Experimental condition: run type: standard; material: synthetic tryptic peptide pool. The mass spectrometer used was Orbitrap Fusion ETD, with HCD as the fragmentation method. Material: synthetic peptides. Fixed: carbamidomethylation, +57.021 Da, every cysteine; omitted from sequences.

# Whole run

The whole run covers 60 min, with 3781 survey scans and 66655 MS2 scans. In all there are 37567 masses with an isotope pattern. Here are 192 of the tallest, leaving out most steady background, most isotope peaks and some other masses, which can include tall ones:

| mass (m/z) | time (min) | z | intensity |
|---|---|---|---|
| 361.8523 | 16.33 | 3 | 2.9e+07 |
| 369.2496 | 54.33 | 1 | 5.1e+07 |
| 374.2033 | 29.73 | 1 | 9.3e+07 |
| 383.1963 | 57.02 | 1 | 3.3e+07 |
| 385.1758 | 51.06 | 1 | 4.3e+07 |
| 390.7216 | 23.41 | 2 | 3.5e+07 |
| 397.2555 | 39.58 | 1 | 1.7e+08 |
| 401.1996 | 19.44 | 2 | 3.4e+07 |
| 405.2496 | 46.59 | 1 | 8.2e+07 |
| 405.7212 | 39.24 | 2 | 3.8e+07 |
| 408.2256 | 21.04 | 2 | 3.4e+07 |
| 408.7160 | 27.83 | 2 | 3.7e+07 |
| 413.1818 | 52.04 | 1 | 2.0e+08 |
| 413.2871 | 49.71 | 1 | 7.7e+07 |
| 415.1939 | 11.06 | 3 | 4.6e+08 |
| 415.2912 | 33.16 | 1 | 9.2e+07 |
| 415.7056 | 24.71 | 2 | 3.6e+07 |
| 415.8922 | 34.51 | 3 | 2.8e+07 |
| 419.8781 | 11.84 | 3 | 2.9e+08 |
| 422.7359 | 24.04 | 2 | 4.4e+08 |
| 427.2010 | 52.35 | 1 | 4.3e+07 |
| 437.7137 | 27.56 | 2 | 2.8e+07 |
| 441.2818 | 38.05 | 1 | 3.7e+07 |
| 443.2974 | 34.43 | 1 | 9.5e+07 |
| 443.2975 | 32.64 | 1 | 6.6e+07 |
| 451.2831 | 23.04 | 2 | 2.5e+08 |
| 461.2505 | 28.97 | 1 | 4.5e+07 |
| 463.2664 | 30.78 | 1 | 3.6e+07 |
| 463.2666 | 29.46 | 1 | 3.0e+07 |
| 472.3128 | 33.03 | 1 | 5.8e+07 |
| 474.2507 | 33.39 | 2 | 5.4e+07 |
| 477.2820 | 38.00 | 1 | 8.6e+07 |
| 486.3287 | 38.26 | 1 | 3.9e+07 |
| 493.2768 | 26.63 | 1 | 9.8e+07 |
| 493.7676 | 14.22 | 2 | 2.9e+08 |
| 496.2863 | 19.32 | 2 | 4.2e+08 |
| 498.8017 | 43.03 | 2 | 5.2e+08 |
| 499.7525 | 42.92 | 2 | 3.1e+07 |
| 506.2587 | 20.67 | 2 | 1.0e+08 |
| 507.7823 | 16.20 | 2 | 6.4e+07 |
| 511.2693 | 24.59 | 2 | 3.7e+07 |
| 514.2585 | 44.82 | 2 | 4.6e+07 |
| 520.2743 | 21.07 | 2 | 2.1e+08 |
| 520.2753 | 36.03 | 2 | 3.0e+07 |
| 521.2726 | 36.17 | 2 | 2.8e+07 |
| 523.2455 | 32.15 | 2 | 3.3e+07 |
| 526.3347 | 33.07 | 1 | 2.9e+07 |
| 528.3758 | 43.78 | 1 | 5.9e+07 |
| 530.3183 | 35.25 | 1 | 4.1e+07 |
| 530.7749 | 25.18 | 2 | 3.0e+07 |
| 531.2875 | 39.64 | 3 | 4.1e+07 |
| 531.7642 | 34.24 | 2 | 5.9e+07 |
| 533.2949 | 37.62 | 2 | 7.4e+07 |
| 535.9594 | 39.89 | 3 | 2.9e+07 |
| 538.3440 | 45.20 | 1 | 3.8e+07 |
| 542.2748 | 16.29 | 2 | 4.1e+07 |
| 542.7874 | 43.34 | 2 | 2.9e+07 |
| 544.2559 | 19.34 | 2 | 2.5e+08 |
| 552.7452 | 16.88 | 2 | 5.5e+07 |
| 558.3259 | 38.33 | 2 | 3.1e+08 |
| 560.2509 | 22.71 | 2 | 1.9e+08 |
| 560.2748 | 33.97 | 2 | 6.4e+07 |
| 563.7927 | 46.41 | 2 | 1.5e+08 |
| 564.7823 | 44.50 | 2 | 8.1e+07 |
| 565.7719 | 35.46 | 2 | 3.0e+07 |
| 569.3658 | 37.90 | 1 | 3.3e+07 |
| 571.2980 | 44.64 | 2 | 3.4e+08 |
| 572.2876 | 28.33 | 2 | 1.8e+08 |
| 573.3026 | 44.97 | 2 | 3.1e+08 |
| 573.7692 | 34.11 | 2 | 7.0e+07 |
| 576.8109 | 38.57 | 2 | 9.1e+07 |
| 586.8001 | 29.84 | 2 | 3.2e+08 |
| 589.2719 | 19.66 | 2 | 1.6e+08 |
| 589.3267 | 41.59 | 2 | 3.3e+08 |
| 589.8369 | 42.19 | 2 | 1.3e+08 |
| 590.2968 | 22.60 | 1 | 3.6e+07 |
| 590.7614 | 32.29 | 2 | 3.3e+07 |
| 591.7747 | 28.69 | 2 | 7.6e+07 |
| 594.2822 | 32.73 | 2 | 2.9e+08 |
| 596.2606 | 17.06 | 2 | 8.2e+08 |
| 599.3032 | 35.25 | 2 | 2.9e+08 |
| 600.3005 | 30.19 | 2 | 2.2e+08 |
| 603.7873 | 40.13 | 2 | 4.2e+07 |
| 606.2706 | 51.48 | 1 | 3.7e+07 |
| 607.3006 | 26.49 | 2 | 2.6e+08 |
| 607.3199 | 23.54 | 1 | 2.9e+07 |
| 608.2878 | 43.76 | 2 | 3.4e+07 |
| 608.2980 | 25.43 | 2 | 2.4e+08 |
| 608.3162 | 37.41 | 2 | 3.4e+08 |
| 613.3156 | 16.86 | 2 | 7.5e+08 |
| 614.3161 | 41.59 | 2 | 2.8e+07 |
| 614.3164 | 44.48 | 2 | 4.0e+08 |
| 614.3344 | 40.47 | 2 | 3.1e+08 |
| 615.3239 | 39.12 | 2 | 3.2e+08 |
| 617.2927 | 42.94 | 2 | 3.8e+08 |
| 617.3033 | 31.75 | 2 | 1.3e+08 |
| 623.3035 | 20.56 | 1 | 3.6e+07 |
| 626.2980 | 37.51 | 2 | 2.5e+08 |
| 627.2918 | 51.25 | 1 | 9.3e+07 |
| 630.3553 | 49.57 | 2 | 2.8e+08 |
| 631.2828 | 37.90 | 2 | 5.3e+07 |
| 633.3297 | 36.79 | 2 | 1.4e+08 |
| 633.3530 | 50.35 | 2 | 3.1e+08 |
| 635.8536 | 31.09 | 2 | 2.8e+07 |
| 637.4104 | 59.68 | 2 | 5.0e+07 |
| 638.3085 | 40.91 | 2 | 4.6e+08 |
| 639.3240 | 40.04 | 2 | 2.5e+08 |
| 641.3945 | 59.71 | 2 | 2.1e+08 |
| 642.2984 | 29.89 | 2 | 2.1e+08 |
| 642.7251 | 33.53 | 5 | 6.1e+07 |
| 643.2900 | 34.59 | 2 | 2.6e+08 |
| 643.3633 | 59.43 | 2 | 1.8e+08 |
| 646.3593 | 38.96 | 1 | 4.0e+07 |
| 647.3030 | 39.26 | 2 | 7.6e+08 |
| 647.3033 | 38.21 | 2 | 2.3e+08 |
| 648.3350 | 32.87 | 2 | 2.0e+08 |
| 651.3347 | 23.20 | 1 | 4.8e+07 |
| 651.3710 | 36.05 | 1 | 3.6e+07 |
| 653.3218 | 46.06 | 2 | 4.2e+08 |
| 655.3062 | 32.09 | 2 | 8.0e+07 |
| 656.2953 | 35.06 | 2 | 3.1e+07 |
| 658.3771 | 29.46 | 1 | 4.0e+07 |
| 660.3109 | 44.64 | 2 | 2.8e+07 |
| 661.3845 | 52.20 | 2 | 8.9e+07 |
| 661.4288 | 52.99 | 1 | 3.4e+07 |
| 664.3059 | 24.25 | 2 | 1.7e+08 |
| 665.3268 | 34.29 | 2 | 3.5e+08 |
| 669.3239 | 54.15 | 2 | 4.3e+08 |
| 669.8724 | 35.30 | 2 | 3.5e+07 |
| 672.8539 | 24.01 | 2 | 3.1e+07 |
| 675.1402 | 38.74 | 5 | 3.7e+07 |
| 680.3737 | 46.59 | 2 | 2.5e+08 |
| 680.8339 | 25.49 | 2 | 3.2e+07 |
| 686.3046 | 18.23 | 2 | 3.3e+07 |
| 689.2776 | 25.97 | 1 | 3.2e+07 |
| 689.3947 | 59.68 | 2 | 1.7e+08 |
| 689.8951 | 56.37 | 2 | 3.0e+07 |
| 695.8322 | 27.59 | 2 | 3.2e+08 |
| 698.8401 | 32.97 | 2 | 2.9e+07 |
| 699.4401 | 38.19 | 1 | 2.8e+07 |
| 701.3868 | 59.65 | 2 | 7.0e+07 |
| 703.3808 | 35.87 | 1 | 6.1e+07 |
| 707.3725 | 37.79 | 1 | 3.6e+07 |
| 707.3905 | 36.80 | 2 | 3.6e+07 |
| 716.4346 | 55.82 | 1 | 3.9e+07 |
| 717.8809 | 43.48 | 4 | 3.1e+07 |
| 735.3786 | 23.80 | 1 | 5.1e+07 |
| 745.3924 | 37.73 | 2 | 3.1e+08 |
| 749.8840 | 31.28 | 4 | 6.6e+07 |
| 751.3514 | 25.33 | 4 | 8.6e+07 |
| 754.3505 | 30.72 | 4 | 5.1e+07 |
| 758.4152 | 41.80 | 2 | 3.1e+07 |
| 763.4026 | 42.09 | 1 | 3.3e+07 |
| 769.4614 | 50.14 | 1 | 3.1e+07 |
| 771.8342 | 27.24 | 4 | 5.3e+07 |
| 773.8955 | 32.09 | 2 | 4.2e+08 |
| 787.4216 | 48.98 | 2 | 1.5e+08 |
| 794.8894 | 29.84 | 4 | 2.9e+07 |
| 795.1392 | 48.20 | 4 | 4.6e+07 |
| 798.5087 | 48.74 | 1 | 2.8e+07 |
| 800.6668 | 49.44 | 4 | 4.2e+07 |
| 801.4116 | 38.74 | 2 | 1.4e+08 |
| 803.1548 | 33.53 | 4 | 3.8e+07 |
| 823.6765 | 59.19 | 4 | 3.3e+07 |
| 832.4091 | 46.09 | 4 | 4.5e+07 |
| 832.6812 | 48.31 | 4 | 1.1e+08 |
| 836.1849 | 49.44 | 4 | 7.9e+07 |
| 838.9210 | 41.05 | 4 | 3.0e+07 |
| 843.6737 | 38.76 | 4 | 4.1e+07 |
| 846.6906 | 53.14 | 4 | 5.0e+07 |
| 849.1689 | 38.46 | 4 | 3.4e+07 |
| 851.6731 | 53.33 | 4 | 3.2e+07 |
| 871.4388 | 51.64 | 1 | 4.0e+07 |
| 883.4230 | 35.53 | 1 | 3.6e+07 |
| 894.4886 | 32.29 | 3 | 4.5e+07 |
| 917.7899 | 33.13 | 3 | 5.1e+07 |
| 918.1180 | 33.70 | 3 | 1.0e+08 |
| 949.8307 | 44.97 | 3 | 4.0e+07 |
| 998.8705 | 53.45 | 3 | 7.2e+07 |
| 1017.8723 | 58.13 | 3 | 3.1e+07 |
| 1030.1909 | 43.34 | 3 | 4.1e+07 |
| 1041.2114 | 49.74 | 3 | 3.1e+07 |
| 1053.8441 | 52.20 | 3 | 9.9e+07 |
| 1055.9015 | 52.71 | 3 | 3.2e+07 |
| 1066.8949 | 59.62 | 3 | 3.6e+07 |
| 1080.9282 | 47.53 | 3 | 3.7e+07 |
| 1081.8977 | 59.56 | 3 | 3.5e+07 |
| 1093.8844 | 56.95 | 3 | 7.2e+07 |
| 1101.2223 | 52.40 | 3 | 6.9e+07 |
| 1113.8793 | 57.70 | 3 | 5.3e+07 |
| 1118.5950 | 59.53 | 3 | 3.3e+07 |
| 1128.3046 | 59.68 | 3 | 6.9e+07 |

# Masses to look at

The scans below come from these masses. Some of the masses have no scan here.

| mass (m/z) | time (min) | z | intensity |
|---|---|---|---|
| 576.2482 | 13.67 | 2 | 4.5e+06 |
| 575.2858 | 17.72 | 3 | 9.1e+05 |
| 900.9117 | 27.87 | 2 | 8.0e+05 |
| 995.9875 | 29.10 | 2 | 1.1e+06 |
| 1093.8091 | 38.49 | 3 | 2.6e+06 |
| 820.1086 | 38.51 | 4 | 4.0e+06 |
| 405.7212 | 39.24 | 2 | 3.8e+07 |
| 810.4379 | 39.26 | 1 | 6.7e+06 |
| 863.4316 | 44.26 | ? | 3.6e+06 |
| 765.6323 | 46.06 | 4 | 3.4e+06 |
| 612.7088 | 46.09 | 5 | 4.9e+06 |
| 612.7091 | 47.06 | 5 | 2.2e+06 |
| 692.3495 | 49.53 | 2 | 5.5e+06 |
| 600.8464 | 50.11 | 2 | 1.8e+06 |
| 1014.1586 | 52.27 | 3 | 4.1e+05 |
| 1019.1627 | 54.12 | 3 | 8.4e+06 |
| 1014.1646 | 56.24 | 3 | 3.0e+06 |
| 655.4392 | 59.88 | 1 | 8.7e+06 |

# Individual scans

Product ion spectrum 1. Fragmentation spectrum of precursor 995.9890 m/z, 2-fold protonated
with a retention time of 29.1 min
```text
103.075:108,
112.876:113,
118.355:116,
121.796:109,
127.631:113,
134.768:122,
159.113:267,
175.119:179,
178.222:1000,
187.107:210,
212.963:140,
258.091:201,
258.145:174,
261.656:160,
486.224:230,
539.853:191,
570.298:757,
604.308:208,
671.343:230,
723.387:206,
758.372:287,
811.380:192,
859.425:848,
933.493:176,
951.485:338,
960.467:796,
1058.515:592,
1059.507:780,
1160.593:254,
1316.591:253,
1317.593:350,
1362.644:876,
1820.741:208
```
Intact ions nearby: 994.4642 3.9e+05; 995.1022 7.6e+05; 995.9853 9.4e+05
Explained peaks: [(570.298, "y5"), (671.343, "y6"), (758.372, "y7"), (859.425, "y8"), (960.467, "y9"), (1160.593, "y11"), (1362.644, "y13"), (187.107, "b2"), (258.145, "b3"), (159.113, "a2")]
Candidate peptides: {"SVANSGLSDSLTTSTPRPSN": "fairly confident, 90%"}

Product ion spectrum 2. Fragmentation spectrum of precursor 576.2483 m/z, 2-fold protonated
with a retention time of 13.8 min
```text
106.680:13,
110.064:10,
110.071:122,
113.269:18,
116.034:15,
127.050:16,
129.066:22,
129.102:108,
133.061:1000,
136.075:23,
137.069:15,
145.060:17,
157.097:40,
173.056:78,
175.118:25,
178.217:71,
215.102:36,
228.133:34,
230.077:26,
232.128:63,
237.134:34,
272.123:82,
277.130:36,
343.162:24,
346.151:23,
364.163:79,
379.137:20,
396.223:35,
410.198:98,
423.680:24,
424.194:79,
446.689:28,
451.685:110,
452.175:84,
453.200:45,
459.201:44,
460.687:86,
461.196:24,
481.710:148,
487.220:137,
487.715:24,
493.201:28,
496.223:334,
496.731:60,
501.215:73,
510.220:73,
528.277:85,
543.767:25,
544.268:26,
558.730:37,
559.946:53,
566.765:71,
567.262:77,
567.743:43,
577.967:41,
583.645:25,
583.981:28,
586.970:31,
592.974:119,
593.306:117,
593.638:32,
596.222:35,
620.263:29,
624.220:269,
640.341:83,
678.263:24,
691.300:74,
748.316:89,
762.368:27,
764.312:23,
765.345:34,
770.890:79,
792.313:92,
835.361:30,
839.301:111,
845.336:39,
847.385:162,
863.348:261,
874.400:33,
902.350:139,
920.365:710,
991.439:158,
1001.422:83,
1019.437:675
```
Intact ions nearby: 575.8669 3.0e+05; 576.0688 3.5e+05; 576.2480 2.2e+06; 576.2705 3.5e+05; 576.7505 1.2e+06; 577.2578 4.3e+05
Explained peaks: [(133.061, "y1"), (232.128, "y2"), (528.277, "y6"), (173.056, "b2"), (230.077, "b3"), (624.220, "b6"), (792.313, "b8"), (863.348, "b9"), (920.365, "b10"), (460.687, "b10(2+)"), (1019.437, "b11"), (510.220, "b11(2+)"), (116.034, "y1-NH3"), (215.102, "y2-NH3"), (272.123, "y3-NH3"), (343.162, "y4-NH3"), (453.200, "y9-NH3(2+)"), (481.710, "y10-NH3(2+)"), (845.336, "b9-H2O"), (902.350, "b10-H2O"), (451.685, "b10-H2O(2+)"), (1001.422, "b11-H2O"), (501.215, "b11-H2O(2+)"), (145.060, "a2"), (596.222, "a6"), (764.312, "a8"), (835.361, "a9"), (991.439, "a11"), (129.066, "int(AG)"), (129.102, "int(GV-CO)"), (157.097, "int(GV)"), (228.133, "int(AGV)"), (396.223, "int(PAAGV)"), (452.175, "int(GPCH)"), (110.071, "H immonium"), (461.196, "b10(2+) isotope")]
Candidate peptides: {"GDGPCHPAAGVN": "confident, 99%"}

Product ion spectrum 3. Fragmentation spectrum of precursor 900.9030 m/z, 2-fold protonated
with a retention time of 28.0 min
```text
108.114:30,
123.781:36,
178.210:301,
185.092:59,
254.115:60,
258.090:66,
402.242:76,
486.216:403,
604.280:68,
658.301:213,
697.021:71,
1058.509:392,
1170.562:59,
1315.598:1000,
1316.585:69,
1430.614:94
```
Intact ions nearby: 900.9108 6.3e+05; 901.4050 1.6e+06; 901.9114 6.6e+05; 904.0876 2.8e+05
Explained peaks: [(402.242, "y3"), (1058.509, "y9"), (1315.598, "y11"), (658.301, "y11(2+)"), (1430.614, "y12"), (185.092, "b2"), (486.216, "b5"), (254.115, "b3-H2O"), (258.090, "int(PC)"), (1316.585, "y11 isotope")]
Candidate peptides: {"PSSVDPCPDEISDVQR": "fairly confident, 90%"}

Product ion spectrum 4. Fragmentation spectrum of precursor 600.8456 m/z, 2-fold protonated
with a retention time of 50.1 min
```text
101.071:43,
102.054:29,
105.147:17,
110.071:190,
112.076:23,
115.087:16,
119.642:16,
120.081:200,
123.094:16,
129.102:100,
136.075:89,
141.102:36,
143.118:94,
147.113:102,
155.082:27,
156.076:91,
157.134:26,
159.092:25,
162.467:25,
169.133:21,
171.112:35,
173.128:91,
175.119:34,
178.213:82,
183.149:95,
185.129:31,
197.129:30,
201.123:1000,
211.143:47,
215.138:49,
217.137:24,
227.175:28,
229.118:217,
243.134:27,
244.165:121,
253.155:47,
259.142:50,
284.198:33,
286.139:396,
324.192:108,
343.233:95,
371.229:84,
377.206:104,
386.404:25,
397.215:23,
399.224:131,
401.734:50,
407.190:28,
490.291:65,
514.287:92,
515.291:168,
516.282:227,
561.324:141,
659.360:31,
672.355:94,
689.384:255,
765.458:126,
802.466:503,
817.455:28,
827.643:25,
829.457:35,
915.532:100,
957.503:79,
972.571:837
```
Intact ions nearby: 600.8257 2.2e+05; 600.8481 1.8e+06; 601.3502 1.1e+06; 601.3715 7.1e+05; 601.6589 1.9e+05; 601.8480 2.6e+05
Explained peaks: [(147.113, "y1"), (377.206, "y3"), (490.291, "y4"), (561.324, "y5"), (689.384, "y6"), (802.466, "y7"), (401.734, "y7(2+)"), (972.571, "y9"), (229.118, "b2"), (286.139, "b3"), (399.224, "b4"), (129.102, "y1-H2O"), (672.355, "y6-NH3"), (201.123, "a2"), (371.229, "a4"), (143.118, "int(IG-CO)"), (157.134, "int(AL-CO)"), (171.112, "int(IG)"), (185.129, "int(AL)"), (197.129, "int(LT-H2O)"), (215.138, "int(LT)"), (227.175, "int(LL)"), (284.198, "int(IGL)"), (101.071, "Q immonium"), (102.054, "E immonium")]
Candidate peptides: {"DIGLLQALTEK": "confident, 99%"}

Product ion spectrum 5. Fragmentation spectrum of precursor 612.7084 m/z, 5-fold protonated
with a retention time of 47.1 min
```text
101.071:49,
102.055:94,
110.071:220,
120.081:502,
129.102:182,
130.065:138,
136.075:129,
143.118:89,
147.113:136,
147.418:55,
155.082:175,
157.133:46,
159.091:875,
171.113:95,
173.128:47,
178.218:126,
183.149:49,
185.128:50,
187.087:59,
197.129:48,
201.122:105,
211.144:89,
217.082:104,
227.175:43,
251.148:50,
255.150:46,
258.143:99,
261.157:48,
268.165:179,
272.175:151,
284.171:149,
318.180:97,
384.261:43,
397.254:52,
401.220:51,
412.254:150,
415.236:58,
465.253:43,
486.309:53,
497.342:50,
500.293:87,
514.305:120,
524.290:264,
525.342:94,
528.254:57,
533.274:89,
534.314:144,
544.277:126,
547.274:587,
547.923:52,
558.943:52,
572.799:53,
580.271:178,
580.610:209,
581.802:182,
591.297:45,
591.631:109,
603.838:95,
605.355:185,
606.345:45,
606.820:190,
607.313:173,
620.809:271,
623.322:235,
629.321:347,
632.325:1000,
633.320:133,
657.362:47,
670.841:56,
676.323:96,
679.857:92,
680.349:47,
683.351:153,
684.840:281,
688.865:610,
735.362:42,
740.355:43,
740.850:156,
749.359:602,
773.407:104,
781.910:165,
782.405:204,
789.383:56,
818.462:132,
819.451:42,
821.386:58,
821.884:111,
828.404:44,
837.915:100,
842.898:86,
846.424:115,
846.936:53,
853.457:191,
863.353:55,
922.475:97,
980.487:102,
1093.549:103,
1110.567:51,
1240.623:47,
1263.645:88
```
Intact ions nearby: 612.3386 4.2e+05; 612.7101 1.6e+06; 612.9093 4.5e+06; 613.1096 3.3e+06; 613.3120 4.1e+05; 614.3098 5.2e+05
Explained peaks: [(147.113, "y1"), (284.171, "y2"), (397.254, "y3"), (534.314, "y4"), (605.355, "y5"), (818.462, "y7"), (524.290, "y9(2+)"), (581.802, "y10(2+)"), (1263.645, "y11"), (632.325, "y11(2+)"), (688.865, "y12(2+)"), (781.910, "y13(2+)"), (846.424, "y14(2+)"), (607.313, "y15(3+)"), (155.082, "b2"), (268.165, "b3"), (415.236, "b4"), (544.277, "b5"), (657.362, "b6"), (922.475, "b8"), (1093.549, "b10"), (547.274, "b10(2+)"), (1240.623, "b11"), (620.809, "b11(2+)"), (684.840, "b12(2+)"), (749.359, "b13(2+)"), (129.102, "y1-H2O"), (401.220, "y7-NH3(2+)"), (465.253, "y8-NH3(2+)"), (572.799, "y10-H2O(2+)"), (623.322, "y11-H2O(2+)"), (679.857, "y12-H2O(2+)"), (680.349, "y12-NH3(2+)"), (837.915, "y14-NH3(2+)"), (676.323, "b12-NH3(2+)"), (740.355, "b13-H2O(2+)"), (740.850, "b13-NH3(2+)"), (143.118, "int(GL-CO)"), (171.113, "int(GL)"), (217.082, "int(TD)"), (251.148, "int(IH)"), (261.157, "int(LF)"), (318.180, "int(GLF)"), (101.071, "Q immonium"), (102.055, "E immonium"), (110.071, "H immonium"), (120.081, "F immonium"), (159.091, "W immonium"), (782.405, "y13(2+) isotope"), (846.936, "y14(2+) isotope")]
Candidate peptides: {"PGLFEIHQGNFQEWITDTQNVAHLHK": "confident, 99%"}

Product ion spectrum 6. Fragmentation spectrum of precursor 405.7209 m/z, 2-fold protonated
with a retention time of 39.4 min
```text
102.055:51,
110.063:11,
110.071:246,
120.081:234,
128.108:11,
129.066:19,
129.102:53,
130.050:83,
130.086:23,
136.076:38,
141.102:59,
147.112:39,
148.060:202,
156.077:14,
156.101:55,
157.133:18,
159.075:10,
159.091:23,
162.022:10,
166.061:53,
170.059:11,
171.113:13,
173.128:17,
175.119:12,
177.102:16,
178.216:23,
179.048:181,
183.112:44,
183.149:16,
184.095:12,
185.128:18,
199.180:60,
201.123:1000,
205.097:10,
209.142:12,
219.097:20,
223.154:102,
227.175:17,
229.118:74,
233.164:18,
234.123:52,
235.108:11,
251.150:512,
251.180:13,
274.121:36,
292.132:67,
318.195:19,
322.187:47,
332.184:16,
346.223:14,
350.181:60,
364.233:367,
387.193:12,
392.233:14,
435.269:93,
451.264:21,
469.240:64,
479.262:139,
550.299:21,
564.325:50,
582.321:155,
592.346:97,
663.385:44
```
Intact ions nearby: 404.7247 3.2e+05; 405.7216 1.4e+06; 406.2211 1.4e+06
Explained peaks: [(148.060, "y1"), (219.097, "y2"), (332.184, "y3"), (469.240, "y4"), (582.321, "y5"), (229.118, "b2"), (479.262, "b4"), (592.346, "b5"), (663.385, "b6"), (130.050, "y1-H2O"), (201.123, "a2"), (451.264, "a4"), (157.133, "int(LA-CO)"), (185.128, "int(LA)"), (199.180, "int(IL-CO)"), (223.154, "int(LH-CO)"), (227.175, "int(IL)"), (251.150, "int(LH)"), (322.187, "int(HLA)"), (364.233, "int(ILH)"), (435.269, "int(LHLA)"), (102.055, "E immonium"), (110.071, "H immonium")]
Candidate peptides: {"DILHLAE": "confident, 99%"}

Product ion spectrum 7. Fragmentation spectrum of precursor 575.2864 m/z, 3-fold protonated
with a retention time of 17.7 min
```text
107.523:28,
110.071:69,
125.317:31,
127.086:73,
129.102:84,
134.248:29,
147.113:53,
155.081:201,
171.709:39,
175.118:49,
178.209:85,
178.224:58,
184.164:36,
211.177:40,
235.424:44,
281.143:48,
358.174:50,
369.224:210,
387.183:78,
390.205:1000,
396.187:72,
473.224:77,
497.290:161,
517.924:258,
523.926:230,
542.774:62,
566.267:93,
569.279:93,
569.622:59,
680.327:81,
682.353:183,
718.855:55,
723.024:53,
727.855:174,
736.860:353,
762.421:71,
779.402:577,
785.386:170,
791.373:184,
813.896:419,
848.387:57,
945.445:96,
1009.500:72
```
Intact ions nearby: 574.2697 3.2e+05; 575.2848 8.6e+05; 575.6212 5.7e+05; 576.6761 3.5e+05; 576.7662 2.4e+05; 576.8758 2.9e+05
Explained peaks: [(175.118, "y1"), (369.224, "y3"), (682.353, "y6"), (779.402, "y7"), (390.205, "y7(2+)"), (1009.500, "y9"), (736.860, "y14(2+)"), (785.386, "y15(2+)"), (523.926, "y15(3+)"), (813.896, "y16(2+)"), (155.081, "b2"), (945.445, "b10"), (473.224, "b10(2+)"), (727.855, "y14-H2O(2+)"), (127.086, "a2"), (569.279, "precursor-H2O(3+)"), (110.071, "H immonium"), (569.622, "precursor-H2O(3+) isotope")]
Candidate peptides: {"PGPPTAGHTEPPSEPPR": "confident, 99%"}

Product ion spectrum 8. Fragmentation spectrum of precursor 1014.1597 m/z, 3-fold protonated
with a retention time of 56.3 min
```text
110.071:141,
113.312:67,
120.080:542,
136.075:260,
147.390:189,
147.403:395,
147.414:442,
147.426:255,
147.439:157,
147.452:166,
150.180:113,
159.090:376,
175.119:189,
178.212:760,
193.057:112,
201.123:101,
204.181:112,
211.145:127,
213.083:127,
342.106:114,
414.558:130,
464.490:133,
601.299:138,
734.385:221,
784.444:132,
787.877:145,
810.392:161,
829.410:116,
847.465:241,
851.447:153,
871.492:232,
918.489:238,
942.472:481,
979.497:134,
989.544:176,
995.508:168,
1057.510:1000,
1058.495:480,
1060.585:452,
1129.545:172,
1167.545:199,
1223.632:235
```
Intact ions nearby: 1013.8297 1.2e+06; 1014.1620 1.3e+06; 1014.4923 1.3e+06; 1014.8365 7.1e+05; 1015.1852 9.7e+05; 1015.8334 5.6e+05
Explained peaks: [(734.385, "y7"), (847.465, "y8"), (918.489, "y9"), (989.544, "y10"), (1060.585, "y11"), (1223.632, "y12"), (942.472, "b9"), (1057.510, "b10"), (787.877, "b14(2+)"), (201.123, "a2"), (213.083, "int(DP)"), (120.080, "F immonium"), (136.075, "Y immonium"), (159.090, "W immonium")]
Candidate peptides: {"DLAARAMNVDPSFWN(+0.98)QYAAAITNGLAMK": "leaning, 70%", "DLAARAMNVDPSFWNQ(+0.98)YAAAITNGLAMK": "doubtful, 15%"}

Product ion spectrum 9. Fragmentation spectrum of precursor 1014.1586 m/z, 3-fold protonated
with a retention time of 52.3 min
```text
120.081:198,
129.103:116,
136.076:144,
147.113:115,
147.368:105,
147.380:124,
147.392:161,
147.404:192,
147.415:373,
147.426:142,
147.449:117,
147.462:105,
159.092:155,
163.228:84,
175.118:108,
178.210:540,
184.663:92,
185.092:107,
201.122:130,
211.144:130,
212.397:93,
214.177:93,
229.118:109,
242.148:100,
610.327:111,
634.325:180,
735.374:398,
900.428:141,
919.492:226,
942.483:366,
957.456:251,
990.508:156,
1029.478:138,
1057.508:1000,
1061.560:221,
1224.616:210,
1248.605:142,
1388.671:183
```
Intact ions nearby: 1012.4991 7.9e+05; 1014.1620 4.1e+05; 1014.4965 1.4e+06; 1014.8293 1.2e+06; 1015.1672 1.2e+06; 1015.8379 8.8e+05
Explained peaks: [(147.113, "y1"), (634.325, "y6"), (735.374, "y7"), (919.492, "y9"), (990.508, "y10"), (1061.560, "y11"), (1224.616, "y12"), (900.428, "y16(2+)"), (229.118, "b2"), (942.483, "b9"), (1057.508, "b10"), (1388.671, "b13"), (129.103, "y1-H2O"), (1248.605, "y23-H2O(2+)"), (201.122, "a2"), (185.092, "int(PS)"), (242.148, "int(GLA)"), (120.081, "F immonium"), (136.076, "Y immonium"), (159.092, "W immonium")]
Candidate peptides: {"DLAARAMNVDPSFWNQYAAAITN(+0.98)GLAMK": "leaning, 80%"}

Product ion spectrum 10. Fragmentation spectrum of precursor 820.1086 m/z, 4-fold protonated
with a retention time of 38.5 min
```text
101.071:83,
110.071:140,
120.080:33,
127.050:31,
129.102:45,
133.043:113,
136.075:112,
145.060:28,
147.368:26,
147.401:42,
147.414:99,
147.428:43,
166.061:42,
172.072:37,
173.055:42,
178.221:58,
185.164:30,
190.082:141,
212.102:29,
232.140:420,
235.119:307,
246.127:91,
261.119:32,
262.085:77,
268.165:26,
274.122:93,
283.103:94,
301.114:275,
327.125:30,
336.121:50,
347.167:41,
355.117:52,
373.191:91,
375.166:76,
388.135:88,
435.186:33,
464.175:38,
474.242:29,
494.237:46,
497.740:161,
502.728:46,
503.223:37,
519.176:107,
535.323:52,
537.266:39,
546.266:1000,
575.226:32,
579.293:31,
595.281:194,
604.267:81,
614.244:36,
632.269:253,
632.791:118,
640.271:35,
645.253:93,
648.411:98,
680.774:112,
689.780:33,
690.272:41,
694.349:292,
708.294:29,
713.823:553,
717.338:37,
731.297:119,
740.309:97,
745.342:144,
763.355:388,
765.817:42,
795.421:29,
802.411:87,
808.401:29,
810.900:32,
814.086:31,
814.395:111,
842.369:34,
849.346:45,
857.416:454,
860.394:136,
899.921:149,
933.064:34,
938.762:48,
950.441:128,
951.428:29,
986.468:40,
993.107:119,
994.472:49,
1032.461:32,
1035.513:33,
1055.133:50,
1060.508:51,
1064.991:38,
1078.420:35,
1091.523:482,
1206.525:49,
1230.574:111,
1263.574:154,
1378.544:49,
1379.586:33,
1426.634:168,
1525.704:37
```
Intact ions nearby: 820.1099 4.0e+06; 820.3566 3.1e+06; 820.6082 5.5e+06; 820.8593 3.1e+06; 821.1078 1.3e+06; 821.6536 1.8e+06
Explained peaks: [(232.140, "y2"), (347.167, "y3"), (494.237, "y4"), (595.281, "y5"), (694.349, "y6"), (857.416, "y7"), (994.472, "y8"), (497.740, "y8(2+)"), (1091.523, "y9"), (546.266, "y9(2+)"), (1263.574, "y11"), (1426.634, "y12"), (713.823, "y12(2+)"), (1525.704, "y13"), (763.355, "y13(2+)"), (899.921, "y15(2+)"), (950.441, "y16(2+)"), (1064.991, "y19(2+)"), (1230.574, "y22(2+)"), (938.762, "y25(3+)"), (993.107, "y26(3+)"), (173.055, "b2"), (301.114, "b3"), (464.175, "b4"), (575.226, "b10(2+)"), (1378.544, "b13"), (689.780, "b13(2+)"), (740.309, "b14(2+)"), (537.266, "y9-H2O(2+)"), (810.900, "y14-H2O(2+)"), (283.103, "b3-H2O"), (645.253, "b12-H2O(2+)"), (680.774, "b13-H2O(2+)"), (731.297, "b14-H2O(2+)"), (145.060, "a2"), (235.119, "int(HP)"), (246.127, "int(CL-CO)"), (261.119, "int(PY)"), (262.085, "int(TC)"), (274.122, "int(CL)"), (336.121, "int(YGD)"), (355.117, "int(GCH)"), (373.191, "int(CLV)"), (375.166, "int(TCL)"), (435.186, "int(VYGD)"), (474.242, "int(TCLV)"), (101.071, "Q immonium"), (110.071, "H immonium"), (120.080, "F immonium"), (133.043, "C(cam) immonium"), (136.075, "Y immonium"), (690.272, "b13(2+) isotope")]
Candidate peptides: {"N(+0.98)GQYGCHPYAGTATCLVYGDPHYVTFDGR": "fairly confident, 85%", "NGQ(+0.98)YGCHPYAGTATCLVYGDPHYVTFDGR": "doubtful, 10%"}

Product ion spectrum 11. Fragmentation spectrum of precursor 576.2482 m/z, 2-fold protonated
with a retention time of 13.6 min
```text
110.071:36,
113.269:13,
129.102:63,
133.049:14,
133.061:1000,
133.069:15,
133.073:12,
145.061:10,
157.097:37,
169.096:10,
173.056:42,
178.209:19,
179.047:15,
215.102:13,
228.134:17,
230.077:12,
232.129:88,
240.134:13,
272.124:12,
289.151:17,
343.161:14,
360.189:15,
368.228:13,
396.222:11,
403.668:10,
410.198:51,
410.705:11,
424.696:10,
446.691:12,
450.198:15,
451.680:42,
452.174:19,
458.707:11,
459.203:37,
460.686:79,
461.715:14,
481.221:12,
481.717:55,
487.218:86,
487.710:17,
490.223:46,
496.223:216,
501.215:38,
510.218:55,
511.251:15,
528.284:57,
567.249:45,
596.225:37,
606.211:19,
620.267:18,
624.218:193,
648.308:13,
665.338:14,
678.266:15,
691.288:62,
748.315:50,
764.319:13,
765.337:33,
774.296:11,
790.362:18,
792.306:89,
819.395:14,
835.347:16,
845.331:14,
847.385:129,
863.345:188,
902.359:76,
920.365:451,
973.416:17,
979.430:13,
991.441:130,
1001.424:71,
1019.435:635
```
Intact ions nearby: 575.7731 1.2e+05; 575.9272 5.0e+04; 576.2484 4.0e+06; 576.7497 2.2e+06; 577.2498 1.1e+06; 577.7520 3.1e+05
The same precursor as scan 2 and at about the same time. The peaks in common include that scan's b8, b9, b10, b10(2+), b11, b11(2+), y1 and y2.
Explained peaks: [(133.061, "y1"), (232.129, "y2"), (289.151, "y3"), (360.189, "y4"), (665.338, "y7"), (461.715, "y9(2+)"), (979.430, "y10"), (490.223, "y10(2+)"), (173.056, "b2"), (230.077, "b3"), (624.218, "b6"), (792.306, "b8"), (863.345, "b9"), (920.365, "b10"), (460.686, "b10(2+)"), (1019.435, "b11"), (510.218, "b11(2+)"), (215.102, "y2-NH3"), (272.124, "y3-NH3"), (343.161, "y4-NH3"), (511.251, "y6-NH3"), (648.308, "y7-NH3"), (606.211, "b6-H2O"), (774.296, "b8-H2O"), (845.331, "b9-H2O"), (902.359, "b10-H2O"), (451.680, "b10-H2O(2+)"), (1001.424, "b11-H2O"), (501.215, "b11-H2O(2+)"), (145.061, "a2"), (596.225, "a6"), (764.319, "a8"), (835.347, "a9"), (991.441, "a11"), (129.102, "int(GV-CO)"), (157.097, "int(GV)"), (169.096, "int(PA)"), (228.134, "int(AGV)"), (240.134, "int(PAA)"), (396.222, "int(PAAGV)"), (452.174, "int(GPCH)"), (110.071, "H immonium")]
Candidate peptides: {"GDGPCHPAAGVN": "confident, 99%"}

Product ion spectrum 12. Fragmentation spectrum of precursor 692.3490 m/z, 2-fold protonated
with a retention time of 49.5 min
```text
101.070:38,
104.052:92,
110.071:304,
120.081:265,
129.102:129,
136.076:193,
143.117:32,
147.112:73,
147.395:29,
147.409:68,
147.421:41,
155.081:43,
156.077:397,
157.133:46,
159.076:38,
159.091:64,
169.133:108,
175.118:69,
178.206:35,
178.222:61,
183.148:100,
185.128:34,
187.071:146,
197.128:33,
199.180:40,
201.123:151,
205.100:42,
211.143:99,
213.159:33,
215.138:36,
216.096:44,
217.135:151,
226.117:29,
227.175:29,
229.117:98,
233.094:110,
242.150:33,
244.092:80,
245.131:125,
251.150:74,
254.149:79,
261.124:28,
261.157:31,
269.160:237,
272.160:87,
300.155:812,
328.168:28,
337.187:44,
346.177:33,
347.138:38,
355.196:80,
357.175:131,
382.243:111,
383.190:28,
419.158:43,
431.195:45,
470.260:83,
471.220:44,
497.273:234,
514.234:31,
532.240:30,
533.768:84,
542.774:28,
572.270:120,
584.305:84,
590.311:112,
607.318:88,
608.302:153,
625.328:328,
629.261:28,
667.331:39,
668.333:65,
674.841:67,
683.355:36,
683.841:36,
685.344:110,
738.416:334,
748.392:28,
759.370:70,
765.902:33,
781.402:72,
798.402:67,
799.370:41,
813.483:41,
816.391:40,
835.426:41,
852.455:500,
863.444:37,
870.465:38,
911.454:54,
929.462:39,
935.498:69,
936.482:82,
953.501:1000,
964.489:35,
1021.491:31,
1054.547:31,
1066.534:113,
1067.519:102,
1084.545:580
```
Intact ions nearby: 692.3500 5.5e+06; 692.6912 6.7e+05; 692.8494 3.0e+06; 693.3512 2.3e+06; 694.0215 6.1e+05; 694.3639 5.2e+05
Explained peaks: [(156.077, "y1"), (269.160, "y2"), (382.243, "y3"), (497.273, "y4"), (625.328, "y5"), (738.416, "y6"), (852.455, "y7"), (953.501, "y8"), (1084.545, "y9"), (542.774, "y9(2+)"), (187.071, "b2"), (300.155, "b3"), (431.195, "b4"), (532.240, "b5"), (759.370, "b7"), (251.150, "y2-H2O"), (607.318, "y5-H2O"), (608.302, "y5-NH3"), (835.426, "y7-NH3"), (935.498, "y8-H2O"), (936.482, "y8-NH3"), (1066.534, "y9-H2O"), (1067.519, "y9-NH3"), (533.768, "y9-H2O(2+)"), (590.311, "y10-H2O(2+)"), (514.234, "b5-H2O"), (629.261, "b6-NH3"), (159.076, "a2"), (272.160, "a3"), (683.841, "precursor-NH3(2+)"), (199.180, "int(II-CO)"), (201.123, "int(DI-CO)"), (205.100, "int(MT-CO)"), (216.096, "int(TN)"), (217.135, "int(IM-CO)"), (227.175, "int(II)"), (229.117, "int(DI)"), (233.094, "int(MT)"), (242.150, "int(LQ)"), (244.092, "int(QD)"), (245.131, "int(IM)"), (328.168, "int(IMT-H2O)"), (346.177, "int(IMT)"), (347.138, "int(MTN)"), (357.175, "int(LQD)"), (470.260, "int(LQDI)"), (471.220, "int(NLQD)"), (101.070, "Q immonium"), (104.052, "M immonium"), (110.071, "H immonium")]
Candidate peptides: {"ADIMTNLQDIIH": "confident, 99%"}

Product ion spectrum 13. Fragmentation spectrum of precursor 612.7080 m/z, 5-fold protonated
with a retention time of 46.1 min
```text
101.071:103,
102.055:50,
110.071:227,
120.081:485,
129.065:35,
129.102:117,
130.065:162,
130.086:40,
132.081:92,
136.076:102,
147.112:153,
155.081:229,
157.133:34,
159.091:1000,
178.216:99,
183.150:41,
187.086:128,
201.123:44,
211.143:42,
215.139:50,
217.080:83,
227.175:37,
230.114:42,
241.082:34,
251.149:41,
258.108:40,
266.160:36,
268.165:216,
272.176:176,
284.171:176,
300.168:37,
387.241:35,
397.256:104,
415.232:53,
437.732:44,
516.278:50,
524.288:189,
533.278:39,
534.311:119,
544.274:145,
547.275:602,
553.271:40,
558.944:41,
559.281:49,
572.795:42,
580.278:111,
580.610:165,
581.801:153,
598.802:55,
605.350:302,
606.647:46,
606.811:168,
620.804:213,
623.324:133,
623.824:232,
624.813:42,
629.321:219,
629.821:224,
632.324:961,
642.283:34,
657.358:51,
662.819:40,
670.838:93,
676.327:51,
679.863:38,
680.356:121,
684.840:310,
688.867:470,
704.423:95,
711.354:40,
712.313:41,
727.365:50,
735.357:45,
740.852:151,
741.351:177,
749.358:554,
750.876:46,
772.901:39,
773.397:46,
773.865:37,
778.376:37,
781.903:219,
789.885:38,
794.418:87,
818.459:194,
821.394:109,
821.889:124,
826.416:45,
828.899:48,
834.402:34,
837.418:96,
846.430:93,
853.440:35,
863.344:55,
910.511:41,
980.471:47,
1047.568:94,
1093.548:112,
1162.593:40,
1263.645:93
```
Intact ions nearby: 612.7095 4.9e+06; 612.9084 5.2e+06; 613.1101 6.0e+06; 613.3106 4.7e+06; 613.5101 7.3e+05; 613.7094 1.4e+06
Same precursor as scan 5. The peaks in common include scan 5's y7, y9(2+), y10(2+), y11, y11(2+), y12(2+), y13(2+) and y14(2+).
Explained peaks: [(147.112, "y1"), (284.171, "y2"), (397.256, "y3"), (534.311, "y4"), (605.350, "y5"), (704.423, "y6"), (818.459, "y7"), (1047.568, "y9"), (524.288, "y9(2+)"), (1162.593, "y10"), (581.801, "y10(2+)"), (1263.645, "y11"), (632.324, "y11(2+)"), (688.867, "y12(2+)"), (781.903, "y13(2+)"), (846.430, "y14(2+)"), (559.281, "y23(5+)"), (155.081, "b2"), (268.165, "b3"), (415.232, "b4"), (544.274, "b5"), (657.358, "b6"), (794.418, "b7"), (1093.548, "b10"), (547.275, "b10(2+)"), (620.804, "b11(2+)"), (684.840, "b12(2+)"), (749.358, "b13(2+)"), (129.102, "y1-H2O"), (130.086, "y1-NH3"), (266.160, "y2-H2O"), (572.795, "y10-H2O(2+)"), (623.324, "y11-H2O(2+)"), (679.863, "y12-H2O(2+)"), (680.356, "y12-NH3(2+)"), (772.901, "y13-H2O(2+)"), (773.397, "y13-NH3(2+)"), (837.418, "y14-H2O(2+)"), (676.327, "b12-NH3(2+)"), (740.852, "b13-NH3(2+)"), (387.241, "a4"), (516.278, "a5"), (215.139, "int(IT)"), (217.080, "int(TD)"), (230.114, "int(TQ)"), (251.149, "int(IH)"), (258.108, "int(QE)"), (272.176, "int(WI-CO)"), (300.168, "int(WI)"), (101.071, "Q immonium"), (102.055, "E immonium"), (110.071, "H immonium"), (120.081, "F immonium"), (159.091, "W immonium"), (741.351, "b13-NH3(2+) isotope")]
Candidate peptides: {"PGLFEIHQGNFQEWITDTQNVAHLHK": "confident, 99%"}

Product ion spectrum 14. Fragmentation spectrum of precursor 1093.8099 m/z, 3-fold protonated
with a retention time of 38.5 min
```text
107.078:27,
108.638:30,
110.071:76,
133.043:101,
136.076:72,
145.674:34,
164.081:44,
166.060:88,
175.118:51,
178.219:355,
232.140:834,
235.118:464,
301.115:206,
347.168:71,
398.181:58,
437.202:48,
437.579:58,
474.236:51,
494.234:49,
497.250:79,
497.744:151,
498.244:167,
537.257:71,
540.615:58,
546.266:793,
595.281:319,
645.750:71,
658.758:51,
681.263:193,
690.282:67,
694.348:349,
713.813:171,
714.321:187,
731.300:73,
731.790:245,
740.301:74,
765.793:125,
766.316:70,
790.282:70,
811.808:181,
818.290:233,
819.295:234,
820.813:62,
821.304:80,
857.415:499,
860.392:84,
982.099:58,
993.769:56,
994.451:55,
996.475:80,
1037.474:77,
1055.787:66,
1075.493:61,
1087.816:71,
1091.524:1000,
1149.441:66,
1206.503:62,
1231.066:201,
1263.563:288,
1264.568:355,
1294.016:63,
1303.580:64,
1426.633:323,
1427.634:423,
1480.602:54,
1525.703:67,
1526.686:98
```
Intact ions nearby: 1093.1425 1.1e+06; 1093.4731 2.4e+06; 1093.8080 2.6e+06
Explained peaks: [(175.118, "y1"), (232.140, "y2"), (347.168, "y3"), (494.234, "y4"), (595.281, "y5"), (694.348, "y6"), (857.415, "y7"), (497.744, "y8(2+)"), (1091.524, "y9"), (546.266, "y9(2+)"), (1263.563, "y11"), (1426.633, "y12"), (713.813, "y12(2+)"), (1525.703, "y13"), (301.115, "b3"), (818.290, "b7"), (1149.441, "b10"), (740.301, "b14(2+)"), (537.257, "y9-H2O(2+)"), (645.750, "b12-NH3(2+)"), (681.263, "b13-NH3(2+)"), (731.300, "b14-H2O(2+)"), (731.790, "b14-NH3(2+)"), (811.808, "b15-NH3(2+)"), (790.282, "a7"), (235.118, "int(HP)"), (398.181, "int(HPY)"), (474.236, "int(TCLV)"), (497.250, "int(PHYV)"), (110.071, "H immonium"), (133.043, "C(cam) immonium"), (136.076, "Y immonium"), (498.244, "y8(2+) isotope"), (714.321, "y12(2+) isotope"), (819.295, "b7 isotope"), (1264.568, "y11 isotope"), (1427.634, "y12 isotope"), (1526.686, "y13 isotope")]
Candidate peptides: {"N(+0.98)GQYGCHPYAGTATCLVYGDPHYVTFDGR with an M+2 precursor": "fairly confident, 85%"}

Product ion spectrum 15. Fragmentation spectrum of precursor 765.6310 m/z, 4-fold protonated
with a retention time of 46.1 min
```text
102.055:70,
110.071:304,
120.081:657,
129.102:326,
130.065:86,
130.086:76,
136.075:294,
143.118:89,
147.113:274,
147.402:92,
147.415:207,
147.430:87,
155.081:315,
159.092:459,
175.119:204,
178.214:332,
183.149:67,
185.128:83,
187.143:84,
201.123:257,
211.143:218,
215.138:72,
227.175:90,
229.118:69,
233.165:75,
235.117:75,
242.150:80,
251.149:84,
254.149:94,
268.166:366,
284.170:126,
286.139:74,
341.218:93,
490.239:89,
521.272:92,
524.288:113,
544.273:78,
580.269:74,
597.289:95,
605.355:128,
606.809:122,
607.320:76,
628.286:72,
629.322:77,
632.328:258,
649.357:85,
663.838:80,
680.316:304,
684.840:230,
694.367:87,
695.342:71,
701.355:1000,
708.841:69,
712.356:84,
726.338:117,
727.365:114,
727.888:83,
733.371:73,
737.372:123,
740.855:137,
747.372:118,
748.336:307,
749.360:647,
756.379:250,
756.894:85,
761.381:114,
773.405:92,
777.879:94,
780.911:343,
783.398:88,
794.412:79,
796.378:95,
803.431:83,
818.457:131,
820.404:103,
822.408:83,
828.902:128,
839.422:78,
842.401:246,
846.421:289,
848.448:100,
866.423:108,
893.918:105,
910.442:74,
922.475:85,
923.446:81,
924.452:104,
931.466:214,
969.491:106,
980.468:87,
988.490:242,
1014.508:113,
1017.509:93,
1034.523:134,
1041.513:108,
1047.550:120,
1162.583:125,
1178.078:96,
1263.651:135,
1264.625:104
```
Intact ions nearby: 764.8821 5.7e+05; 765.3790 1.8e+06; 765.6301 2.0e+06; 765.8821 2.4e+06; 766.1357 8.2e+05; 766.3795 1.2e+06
The same neutral mass as scan 13, in a different charge state and at about the same time. Recurring here: scan 13's y5, y7, y9, y9(2+), y10, y11, y11(2+) and y14(2+).
Explained peaks: [(147.113, "y1"), (284.170, "y2"), (605.355, "y5"), (818.457, "y7"), (1047.550, "y9"), (524.288, "y9(2+)"), (1162.583, "y10"), (1263.651, "y11"), (632.328, "y11(2+)"), (846.421, "y14(2+)"), (910.442, "y15(2+)"), (607.320, "y15(3+)"), (694.367, "y17(3+)"), (839.422, "y21(3+)"), (931.466, "y23(3+)"), (155.081, "b2"), (268.166, "b3"), (544.273, "b5"), (794.412, "b7"), (922.475, "b8"), (490.239, "b9(2+)"), (684.840, "b12(2+)"), (749.360, "b13(2+)"), (842.401, "b14(2+)"), (129.102, "y1-H2O"), (130.086, "y1-NH3"), (773.405, "y13-NH3(2+)"), (740.855, "b13-NH3(2+)"), (761.381, "precursor-NH3(4+)"), (102.055, "E immonium"), (110.071, "H immonium"), (120.081, "F immonium"), (159.092, "W immonium")]
Candidate peptides: {"PGLFEIHQGNFQEWITDTQNVAHLHK": "confident, 99%"}

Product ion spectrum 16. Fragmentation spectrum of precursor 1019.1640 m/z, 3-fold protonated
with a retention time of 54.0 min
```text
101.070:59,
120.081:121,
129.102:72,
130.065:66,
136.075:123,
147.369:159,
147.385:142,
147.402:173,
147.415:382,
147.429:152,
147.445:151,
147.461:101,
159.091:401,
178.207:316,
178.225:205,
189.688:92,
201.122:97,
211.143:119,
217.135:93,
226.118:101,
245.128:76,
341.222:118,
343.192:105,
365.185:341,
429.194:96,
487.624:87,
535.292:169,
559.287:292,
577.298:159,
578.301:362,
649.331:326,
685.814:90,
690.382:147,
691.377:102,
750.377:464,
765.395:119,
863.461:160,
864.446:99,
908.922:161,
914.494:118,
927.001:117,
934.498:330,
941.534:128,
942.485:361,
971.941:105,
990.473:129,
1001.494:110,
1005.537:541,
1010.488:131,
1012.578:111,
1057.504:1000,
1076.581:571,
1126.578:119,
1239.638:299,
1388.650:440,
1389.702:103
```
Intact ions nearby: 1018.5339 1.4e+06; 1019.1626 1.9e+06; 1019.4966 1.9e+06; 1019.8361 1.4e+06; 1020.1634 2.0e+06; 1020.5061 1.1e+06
Explained peaks: [(365.185, "y3"), (535.292, "y5"), (649.331, "y6"), (750.377, "y7"), (863.461, "y8"), (934.498, "y9"), (1005.537, "y10"), (1076.581, "y11"), (1239.638, "y12"), (942.485, "b9"), (1057.504, "b10"), (1388.650, "b13"), (908.922, "b16(2+)"), (129.102, "y1-H2O"), (941.534, "y10-CH4SO"), (1012.578, "y11-CH4SO"), (201.122, "a2"), (914.494, "a9"), (101.070, "Q immonium"), (120.081, "F immonium"), (136.075, "Y immonium"), (159.091, "W immonium")]
Candidate peptides: {"DLAARAMNVDPSFWNQYAAAITNGLAM(+15.99)K": "fairly confident, 90%"}

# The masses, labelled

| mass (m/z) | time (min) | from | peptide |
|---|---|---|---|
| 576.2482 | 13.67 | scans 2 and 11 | GDGPCHPAAGVN |
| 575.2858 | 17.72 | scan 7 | PGPPTAGHTEPPSEPPR |
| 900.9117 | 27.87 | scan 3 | PSSVDPCPDEISDVQR |
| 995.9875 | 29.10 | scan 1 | SVANSGLSDSLTTSTPRPSN |
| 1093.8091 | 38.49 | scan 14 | N(+0.98)GQYGCHPYAGTATCLVYGDPHYVTFDGR with an M+2 precursor |
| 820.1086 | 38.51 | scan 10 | N(+0.98)GQYGCHPYAGTATCLVYGDPHYVTFDGR (site uncertain) |
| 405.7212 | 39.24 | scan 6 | DILHLAE |
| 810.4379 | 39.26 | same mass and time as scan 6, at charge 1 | DILHLAE |
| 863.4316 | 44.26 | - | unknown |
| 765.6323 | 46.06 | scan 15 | PGLFEIHQGNFQEWITDTQNVAHLHK |
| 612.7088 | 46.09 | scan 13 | PGLFEIHQGNFQEWITDTQNVAHLHK |
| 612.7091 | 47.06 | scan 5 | PGLFEIHQGNFQEWITDTQNVAHLHK |
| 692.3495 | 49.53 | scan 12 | ADIMTNLQDIIH |
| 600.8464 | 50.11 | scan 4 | DIGLLQALTEK |
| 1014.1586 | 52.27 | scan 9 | DLAARAMNVDPSFWNQYAAAITN(+0.98)GLAMK (uncertain) |
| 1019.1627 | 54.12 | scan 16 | DLAARAMNVDPSFWNQYAAAITNGLAM(+15.99)K |
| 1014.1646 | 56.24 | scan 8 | DLAARAMNVDPSFWN(+0.98)QYAAAITNGLAMK (uncertain) |
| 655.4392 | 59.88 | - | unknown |